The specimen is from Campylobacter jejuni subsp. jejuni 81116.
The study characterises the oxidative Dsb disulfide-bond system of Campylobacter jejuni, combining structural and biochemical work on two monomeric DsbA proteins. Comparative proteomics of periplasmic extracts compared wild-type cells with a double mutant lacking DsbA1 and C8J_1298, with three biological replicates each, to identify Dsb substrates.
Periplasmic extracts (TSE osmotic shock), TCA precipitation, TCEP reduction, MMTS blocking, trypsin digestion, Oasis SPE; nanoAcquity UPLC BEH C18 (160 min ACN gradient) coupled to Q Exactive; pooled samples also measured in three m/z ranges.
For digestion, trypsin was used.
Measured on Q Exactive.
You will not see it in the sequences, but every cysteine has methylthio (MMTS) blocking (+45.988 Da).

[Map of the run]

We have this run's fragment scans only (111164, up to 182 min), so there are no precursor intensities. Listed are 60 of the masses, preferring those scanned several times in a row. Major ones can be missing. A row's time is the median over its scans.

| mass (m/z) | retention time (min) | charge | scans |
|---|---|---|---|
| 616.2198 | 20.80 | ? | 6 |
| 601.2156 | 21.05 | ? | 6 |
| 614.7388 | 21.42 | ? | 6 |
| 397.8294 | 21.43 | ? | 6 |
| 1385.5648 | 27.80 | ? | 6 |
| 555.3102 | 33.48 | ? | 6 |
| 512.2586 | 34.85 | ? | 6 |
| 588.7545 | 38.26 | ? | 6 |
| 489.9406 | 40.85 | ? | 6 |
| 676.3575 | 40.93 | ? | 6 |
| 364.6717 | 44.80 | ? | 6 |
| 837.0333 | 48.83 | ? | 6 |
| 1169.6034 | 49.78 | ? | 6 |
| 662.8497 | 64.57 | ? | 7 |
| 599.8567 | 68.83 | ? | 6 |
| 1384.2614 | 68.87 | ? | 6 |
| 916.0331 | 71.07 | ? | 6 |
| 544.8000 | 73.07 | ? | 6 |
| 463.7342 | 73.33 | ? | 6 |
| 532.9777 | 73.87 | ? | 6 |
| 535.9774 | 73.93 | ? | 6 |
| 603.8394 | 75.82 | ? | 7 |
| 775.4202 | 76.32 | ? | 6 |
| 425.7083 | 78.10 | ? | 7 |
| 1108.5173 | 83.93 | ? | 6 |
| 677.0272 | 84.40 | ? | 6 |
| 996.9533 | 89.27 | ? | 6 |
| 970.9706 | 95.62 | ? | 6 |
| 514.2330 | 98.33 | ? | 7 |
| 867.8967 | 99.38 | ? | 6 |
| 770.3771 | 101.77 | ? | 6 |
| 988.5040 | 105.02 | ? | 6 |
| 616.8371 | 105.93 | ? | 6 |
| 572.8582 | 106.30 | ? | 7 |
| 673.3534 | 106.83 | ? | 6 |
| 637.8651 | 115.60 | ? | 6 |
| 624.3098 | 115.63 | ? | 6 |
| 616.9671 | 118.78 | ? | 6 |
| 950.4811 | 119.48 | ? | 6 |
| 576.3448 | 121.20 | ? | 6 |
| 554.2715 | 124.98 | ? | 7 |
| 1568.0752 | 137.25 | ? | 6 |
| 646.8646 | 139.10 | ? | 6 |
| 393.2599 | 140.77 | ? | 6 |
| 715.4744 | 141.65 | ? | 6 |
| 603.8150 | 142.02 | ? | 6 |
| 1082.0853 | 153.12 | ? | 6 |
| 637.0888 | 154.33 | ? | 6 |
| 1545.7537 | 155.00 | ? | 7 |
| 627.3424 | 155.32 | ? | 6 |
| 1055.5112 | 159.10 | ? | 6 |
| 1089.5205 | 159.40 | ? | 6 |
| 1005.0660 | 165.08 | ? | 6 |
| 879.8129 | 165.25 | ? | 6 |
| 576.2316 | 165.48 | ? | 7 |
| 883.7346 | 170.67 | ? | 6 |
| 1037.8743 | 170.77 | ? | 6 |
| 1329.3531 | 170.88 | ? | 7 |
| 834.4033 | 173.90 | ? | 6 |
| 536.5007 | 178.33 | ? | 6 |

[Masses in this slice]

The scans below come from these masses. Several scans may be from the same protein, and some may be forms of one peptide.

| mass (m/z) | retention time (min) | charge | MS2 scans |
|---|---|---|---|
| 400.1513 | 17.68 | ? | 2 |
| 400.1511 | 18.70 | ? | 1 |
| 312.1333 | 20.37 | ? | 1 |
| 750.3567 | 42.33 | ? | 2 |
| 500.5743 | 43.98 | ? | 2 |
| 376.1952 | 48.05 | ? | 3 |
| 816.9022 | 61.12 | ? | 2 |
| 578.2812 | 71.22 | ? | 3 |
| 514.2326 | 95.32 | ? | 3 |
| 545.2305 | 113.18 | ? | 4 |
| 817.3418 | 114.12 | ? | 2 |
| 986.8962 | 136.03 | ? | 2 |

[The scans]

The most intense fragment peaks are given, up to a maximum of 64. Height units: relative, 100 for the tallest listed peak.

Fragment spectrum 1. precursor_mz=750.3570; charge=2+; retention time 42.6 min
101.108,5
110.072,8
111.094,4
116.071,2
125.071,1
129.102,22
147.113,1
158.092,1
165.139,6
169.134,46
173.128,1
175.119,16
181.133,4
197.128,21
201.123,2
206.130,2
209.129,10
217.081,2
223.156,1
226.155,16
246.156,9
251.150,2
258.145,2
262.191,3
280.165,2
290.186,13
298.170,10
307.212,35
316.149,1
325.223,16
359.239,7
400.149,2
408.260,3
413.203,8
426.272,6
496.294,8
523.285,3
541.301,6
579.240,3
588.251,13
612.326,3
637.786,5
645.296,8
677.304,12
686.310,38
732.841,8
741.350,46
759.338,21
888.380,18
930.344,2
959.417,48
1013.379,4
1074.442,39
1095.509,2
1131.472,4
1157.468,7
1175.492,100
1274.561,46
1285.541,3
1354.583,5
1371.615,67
Fragment assignments:
y1	175.119
y2	246.156
y3	359.239
y4	496.294
y5	645.296
y6	759.338
y7	888.380
y8	959.417
y9	1074.442
y10	1175.492
y10++	588.251
y11	1274.561
y11++	637.786
y12	1371.615
y12++	686.310
b2	226.155
b3	325.223
b4	426.272
b5	541.301
y1-NH3	158.092
y10-H2O++	579.240
y12-NH3	1354.583
y12-H2O++	677.304
b2-NH3	209.129
b3-H2O	307.212
b4-H2O	408.260
b5-H2O	523.285
a1	101.108
p-H2O++	741.350
internal PV-CO	169.134
internal VT-CO	173.128
internal PV	197.128
internal VT	201.123
internal TD	217.081
internal HL-CO	223.156
internal HL	251.150
internal VTD	316.149
internal CHL	400.149
internal PVTD	413.203
imm. H	110.072
Possible peptides: {"KPVTDAENCHLAR": "near certain"}
Protein: Serotransferrin (TF, Q29443, Bos taurus), a common contaminant

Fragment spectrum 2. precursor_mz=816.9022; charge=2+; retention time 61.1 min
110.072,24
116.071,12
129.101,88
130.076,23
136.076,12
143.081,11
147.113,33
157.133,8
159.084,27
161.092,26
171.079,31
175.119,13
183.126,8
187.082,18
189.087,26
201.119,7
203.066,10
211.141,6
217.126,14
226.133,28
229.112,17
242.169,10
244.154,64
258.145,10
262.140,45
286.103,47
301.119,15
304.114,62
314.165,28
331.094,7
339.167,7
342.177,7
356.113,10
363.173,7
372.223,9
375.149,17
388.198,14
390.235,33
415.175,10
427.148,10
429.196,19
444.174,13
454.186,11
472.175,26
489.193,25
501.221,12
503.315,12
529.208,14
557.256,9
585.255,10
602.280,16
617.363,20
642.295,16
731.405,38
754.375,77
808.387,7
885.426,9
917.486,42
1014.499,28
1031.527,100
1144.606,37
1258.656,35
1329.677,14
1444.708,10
Fragment assignments:
y1	147.113
y2	262.140
y3	390.235
y4	503.315
y5	617.363
y6	731.405
y7	917.486
y8	1031.527
y9	1144.606
y10	1258.656
y11	1329.677
y12	1444.708
b2	189.087
b3	304.114
b4	375.149
b5	489.193
b6	602.280
y1-H2O	129.101
y3-H2O	372.223
y8-NH3	1014.499
b2-H2O	171.079
b3-H2O	286.103
b5-NH3	472.175
b6-NH3	585.255
a2	161.092
p-NH3++	808.387
internal SD	203.066
internal NIN	342.177
internal NWN	415.175
Possible peptides: {"TSDANINWNNLKDK": "near certain"}
Protein: Serotransferrin (TF, Q29443, Bos taurus), a common contaminant

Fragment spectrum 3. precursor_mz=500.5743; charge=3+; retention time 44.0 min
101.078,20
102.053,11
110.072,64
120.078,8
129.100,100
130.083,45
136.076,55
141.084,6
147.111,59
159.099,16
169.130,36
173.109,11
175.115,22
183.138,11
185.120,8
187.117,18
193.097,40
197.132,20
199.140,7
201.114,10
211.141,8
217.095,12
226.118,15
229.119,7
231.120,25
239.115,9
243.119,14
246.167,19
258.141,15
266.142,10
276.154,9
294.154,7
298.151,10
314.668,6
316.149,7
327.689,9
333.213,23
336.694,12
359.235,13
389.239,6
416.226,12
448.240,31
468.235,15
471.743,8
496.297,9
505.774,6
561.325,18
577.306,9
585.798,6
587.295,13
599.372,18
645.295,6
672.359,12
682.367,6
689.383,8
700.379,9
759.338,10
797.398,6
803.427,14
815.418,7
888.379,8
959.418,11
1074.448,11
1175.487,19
The same neutral mass as scan 1, in a different charge state. Recurring here: scan 1's y3, y4, y5, y6, y7, y8, y9 and y10.
Fragment assignments:
y3	359.235
y4	496.297
y5	645.295
y6	759.338
y7	888.379
y8	959.418
y9	1074.448
y10	1175.487
imm. H	110.072
Possible peptides: {"KPVTDAENCHLAR": "very likely"}
Protein: Serotransferrin (TF, Q29443, Bos taurus), a common contaminant

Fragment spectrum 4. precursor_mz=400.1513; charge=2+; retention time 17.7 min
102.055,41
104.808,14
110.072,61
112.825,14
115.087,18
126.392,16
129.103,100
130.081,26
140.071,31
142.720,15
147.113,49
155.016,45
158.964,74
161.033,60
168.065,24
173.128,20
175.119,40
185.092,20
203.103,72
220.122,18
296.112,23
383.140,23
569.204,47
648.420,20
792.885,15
Fragment assignments:
y1	147.113
y2	296.112
y3	383.140
y5	569.204
y1-H2O	129.103
a2	203.103
imm. E	102.055
Possible peptides: {"TEGESCK": "near certain"}
Protein: Serotransferrin (TF, Q29443, Bos taurus), a common contaminant

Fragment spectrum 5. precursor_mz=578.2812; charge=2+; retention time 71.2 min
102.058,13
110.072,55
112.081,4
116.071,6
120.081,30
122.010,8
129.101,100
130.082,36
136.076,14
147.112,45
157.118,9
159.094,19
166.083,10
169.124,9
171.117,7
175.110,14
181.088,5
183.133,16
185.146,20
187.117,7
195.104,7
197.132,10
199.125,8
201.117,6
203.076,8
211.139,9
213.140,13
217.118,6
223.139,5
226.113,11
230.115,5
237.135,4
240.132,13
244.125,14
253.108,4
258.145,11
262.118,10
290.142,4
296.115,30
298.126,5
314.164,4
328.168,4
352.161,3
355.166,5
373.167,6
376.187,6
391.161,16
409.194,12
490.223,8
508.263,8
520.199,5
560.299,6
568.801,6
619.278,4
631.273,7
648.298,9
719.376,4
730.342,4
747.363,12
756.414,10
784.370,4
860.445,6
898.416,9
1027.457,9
Fragment assignments:
y1	147.112
y2	296.115
y3	409.194
y4	508.263
y6	784.370
y7	898.416
y8	1027.457
b2	258.145
b5	648.298
b6	747.363
b7	860.445
y1-H2O	129.101
b2-H2O	240.132
b3-NH3	355.166
b5-NH3	631.273
b6-NH3	730.342
a6	719.376
internal FEV	376.187
internal ENF	391.161
internal ENFE	520.199
imm. F	120.081
Possible peptides: {"KENFEVLCK": "near certain"}
Protein: Serotransferrin (TF, Q29443, Bos taurus), a common contaminant

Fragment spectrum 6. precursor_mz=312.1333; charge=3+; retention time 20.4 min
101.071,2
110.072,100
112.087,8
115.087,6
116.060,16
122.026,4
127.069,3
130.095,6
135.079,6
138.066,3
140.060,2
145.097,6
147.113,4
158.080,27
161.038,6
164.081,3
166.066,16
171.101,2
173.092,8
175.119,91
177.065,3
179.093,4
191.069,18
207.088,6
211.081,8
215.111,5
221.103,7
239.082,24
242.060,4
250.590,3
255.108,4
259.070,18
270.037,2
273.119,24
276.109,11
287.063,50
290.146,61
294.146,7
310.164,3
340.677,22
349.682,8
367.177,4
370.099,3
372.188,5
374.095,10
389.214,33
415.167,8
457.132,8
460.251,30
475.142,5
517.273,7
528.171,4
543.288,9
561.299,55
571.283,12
Fragment assignments:
y1	175.119
y2	290.146
y3	389.214
y4	460.251
y5	561.299
y6++	349.682
b3	374.095
b4	475.142
y2-NH3	273.119
y3-NH3	372.188
y5-H2O	543.288
y6-H2O++	340.677
b4-H2O	457.132
b5-H2O	528.171
internal TA-CO	145.097
internal TA	173.092
internal CH-CO	259.070
internal CH	287.063
imm. H	110.072
imm. R-NH3	112.087
Possible peptides: {"SCHTAVDR": "near certain"}
Protein: Serotransferrin (TF, Q29443, Bos taurus), a common contaminant

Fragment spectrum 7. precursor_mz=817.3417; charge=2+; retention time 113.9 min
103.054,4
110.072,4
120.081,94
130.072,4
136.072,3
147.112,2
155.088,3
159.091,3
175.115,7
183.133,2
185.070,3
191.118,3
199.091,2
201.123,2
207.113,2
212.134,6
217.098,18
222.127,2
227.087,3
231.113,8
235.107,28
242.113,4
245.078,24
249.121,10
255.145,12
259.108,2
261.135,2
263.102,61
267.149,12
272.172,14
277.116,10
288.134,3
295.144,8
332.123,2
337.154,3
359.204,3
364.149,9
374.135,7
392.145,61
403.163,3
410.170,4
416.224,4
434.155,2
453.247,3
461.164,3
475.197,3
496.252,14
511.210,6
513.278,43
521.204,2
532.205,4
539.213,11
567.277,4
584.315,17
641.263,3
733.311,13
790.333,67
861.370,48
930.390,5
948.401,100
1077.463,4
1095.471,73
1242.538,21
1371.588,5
Fragment assignments:
y2	272.172
y3	359.204
y4	416.224
y5	513.278
y6	584.315
y7	733.311
y8	790.333
y9	861.370
y10	948.401
y11	1095.471
y12	1242.538
y13	1371.588
b2	263.102
b3	392.145
b4	539.213
y2-NH3	255.145
y5-NH3	496.252
y10-H2O	930.390
y11-H2O	1077.463
b3-H2O	374.135
b4-H2O	521.204
a2	235.107
a3	364.149
internal PGS	242.113
internal DE	245.078
internal EF-CO	249.121
internal EF-H2O	259.108
internal FF-CO	267.149
internal EF	277.116
internal FF	295.144
imm. F	120.081
Possible peptides: {"FDEFFSAGCAPGSPR": "near certain"}
Protein: Serotransferrin (TF, Q29443, Bos taurus), a common contaminant

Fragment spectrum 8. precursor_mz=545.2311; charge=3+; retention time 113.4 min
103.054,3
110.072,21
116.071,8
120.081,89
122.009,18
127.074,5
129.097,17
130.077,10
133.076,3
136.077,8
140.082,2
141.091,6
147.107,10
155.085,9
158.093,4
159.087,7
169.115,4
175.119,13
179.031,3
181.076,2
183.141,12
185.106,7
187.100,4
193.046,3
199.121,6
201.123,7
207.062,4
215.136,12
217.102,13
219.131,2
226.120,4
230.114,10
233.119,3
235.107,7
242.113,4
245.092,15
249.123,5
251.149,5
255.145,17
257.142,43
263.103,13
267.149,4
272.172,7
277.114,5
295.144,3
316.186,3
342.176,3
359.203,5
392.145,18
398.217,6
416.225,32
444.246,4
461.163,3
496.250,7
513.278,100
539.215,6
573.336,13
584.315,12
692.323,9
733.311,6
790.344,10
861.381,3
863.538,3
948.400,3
Same neutral mass as scan 7, at another charge and at about the same time. Recurring here: scan 7's b4, y2, y3, y4, y5, y6, y7 and y10.
Fragment assignments:
y1	175.119
y2	272.172
y3	359.203
y4	416.225
y5	513.278
y5++	257.142
y6	584.315
y7	733.311
y10	948.400
b2	263.103
b3	392.145
b4	539.215
y1-NH3	158.093
y2-NH3	255.145
y3-NH3	342.176
y4-H2O	398.217
y5-NH3	496.250
b2-H2O	245.092
a2	235.107
internal APG	226.120
internal PGS	242.113
internal FF-CO	267.149
internal FF	295.144
imm. F	120.081
Possible peptides: {"FDEFFSAGCAPGSPR": "near certain"}
Protein: Serotransferrin (TF, Q29443, Bos taurus), a common contaminant

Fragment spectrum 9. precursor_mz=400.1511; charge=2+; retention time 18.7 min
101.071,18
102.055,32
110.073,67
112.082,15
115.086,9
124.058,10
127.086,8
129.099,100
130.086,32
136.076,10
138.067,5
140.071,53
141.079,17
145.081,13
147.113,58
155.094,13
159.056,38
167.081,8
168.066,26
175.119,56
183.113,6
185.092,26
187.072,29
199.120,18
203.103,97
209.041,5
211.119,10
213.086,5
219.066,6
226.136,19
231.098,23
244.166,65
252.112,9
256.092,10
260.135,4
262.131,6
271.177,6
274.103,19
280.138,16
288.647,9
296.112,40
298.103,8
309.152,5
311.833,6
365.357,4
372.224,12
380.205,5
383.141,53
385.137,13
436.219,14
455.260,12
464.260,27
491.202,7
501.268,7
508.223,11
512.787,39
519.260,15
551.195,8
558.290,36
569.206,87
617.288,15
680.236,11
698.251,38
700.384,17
The same precursor as scan 4. Recurring here: scan 4's y1, y2, y3 and y5.
Fragment assignments:
y1	147.113
y2	296.112
y3	383.141
y5	569.206
y6	698.251
b2	231.098
y1-NH3	130.086
y5-H2O	551.195
y6-H2O	680.236
b2-H2O	213.086
a2	203.103
internal GES-H2O	256.092
internal GES	274.103
imm. E	102.055
Possible peptides: {"TEGESCK": "near certain"}
Protein: Serotransferrin (TF, Q29443, Bos taurus), a common contaminant

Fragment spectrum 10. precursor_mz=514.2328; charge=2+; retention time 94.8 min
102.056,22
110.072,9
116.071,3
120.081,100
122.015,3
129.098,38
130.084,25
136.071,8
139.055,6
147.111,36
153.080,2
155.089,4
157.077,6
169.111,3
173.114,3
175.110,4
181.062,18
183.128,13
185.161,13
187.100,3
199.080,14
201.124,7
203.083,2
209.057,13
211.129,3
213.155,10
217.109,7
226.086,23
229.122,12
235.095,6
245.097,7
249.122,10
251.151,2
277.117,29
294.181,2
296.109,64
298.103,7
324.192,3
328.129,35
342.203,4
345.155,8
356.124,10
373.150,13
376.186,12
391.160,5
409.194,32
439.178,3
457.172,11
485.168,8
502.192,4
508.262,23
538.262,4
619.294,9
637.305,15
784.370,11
Against scan 5, the neutral mass is about 128.10 Da lighter. Shared peaks include that scan's y1, y2, y3, y4 and y6.
Fragment assignments:
y1	147.111
y2	296.109
y3	409.194
y4	508.262
y5	637.305
y6	784.370
b3	391.160
y1-NH3	130.084
y5-H2O	619.294
b3-H2O	373.150
b4-H2O	502.192
a1	102.056
internal FE-CO	249.122
internal FE	277.117
internal EVL-H2O	324.192
internal EVL	342.203
internal FEV	376.186
imm. F	120.081
Possible peptides: {"ENFEVLCK": "near certain"}
Protein: Serotransferrin (TF, Q29443, Bos taurus), a common contaminant

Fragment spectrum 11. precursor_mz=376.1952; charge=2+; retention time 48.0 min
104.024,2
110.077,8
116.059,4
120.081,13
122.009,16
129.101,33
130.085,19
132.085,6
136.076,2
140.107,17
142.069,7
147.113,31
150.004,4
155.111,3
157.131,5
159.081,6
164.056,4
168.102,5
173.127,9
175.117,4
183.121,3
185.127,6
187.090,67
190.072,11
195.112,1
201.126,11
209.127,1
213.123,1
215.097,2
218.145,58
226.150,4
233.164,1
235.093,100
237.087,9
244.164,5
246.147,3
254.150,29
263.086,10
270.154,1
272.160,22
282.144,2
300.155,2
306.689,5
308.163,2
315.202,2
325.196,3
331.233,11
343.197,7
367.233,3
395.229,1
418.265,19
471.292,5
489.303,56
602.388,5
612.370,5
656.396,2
Fragment assignments:
y1	147.113
y3	331.233
y4	418.265
y5	489.303
y6	602.388
b2	263.086
y1-H2O	129.101
y1-NH3	130.085
y2-NH3	201.126
y5-H2O	471.292
a1	122.009
a2	235.093
internal LA	185.127
internal LAS-H2O	254.150
internal LAS	272.160
internal ASIA	343.197
Possible peptides: {"CLASIAK": "near certain"}
Protein: Serotransferrin (TF, Q29443, Bos taurus), a common contaminant

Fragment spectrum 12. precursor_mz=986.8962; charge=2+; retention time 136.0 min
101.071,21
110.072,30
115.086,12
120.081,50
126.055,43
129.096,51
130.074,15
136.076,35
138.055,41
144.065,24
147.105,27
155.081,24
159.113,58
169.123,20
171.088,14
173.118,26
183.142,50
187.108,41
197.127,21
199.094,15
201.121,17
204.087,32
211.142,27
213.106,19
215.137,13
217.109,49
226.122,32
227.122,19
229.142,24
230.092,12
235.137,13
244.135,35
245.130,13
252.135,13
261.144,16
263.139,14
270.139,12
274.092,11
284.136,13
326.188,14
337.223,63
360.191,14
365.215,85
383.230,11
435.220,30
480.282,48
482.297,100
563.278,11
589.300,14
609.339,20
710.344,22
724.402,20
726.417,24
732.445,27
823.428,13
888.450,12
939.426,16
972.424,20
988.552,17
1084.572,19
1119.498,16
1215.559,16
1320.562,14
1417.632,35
Fragment assignments:
y4	435.220
y5	563.278
y6	710.344
y7	823.428
y8	972.424
y9	1119.498
y11	1320.562
b2	187.108
a2	159.113
imm. Q	101.071
imm. F	120.081
Possible peptides: {"SVTDCTSNFCLFQSNSK": "near certain"}
Protein: Serotransferrin (TF, Q29443, Bos taurus), a common contaminant

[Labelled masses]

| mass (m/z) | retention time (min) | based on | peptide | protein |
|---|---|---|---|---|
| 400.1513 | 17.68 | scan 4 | TEGESCK | TF of Bos taurus, a contaminant |
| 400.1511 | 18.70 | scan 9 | TEGESCK | TF of Bos taurus, a contaminant |
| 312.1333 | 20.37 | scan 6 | SCHTAVDR | TF of Bos taurus, a contaminant |
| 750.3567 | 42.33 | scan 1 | KPVTDAENCHLAR | TF of Bos taurus, a contaminant |
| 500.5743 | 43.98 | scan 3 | KPVTDAENCHLAR | TF of Bos taurus, a contaminant |
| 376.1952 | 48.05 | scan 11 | CLASIAK | TF of Bos taurus, a contaminant |
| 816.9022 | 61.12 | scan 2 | TSDANINWNNLKDK | TF of Bos taurus, a contaminant |
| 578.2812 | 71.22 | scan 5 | KENFEVLCK | TF of Bos taurus, a contaminant |
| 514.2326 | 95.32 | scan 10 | ENFEVLCK | TF of Bos taurus, a contaminant |
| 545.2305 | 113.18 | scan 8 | FDEFFSAGCAPGSPR | TF of Bos taurus, a contaminant |
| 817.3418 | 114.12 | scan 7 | FDEFFSAGCAPGSPR | TF of Bos taurus, a contaminant |
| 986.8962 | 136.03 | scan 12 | SVTDCTSNFCLFQSNSK | TF of Bos taurus, a contaminant |

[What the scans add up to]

- Scans 1, 2, 3, 4, 5, 6, 7, 8, 9, 10, 11 and 12: 9 peptides of Serotransferrin (TF, Q29443, Bos taurus), a common contaminant. These scans cover residues 436-442, 457-470, 472-479, 499-513, 582-590, 595-607, 637-653 and 663-669 of its 704 residues.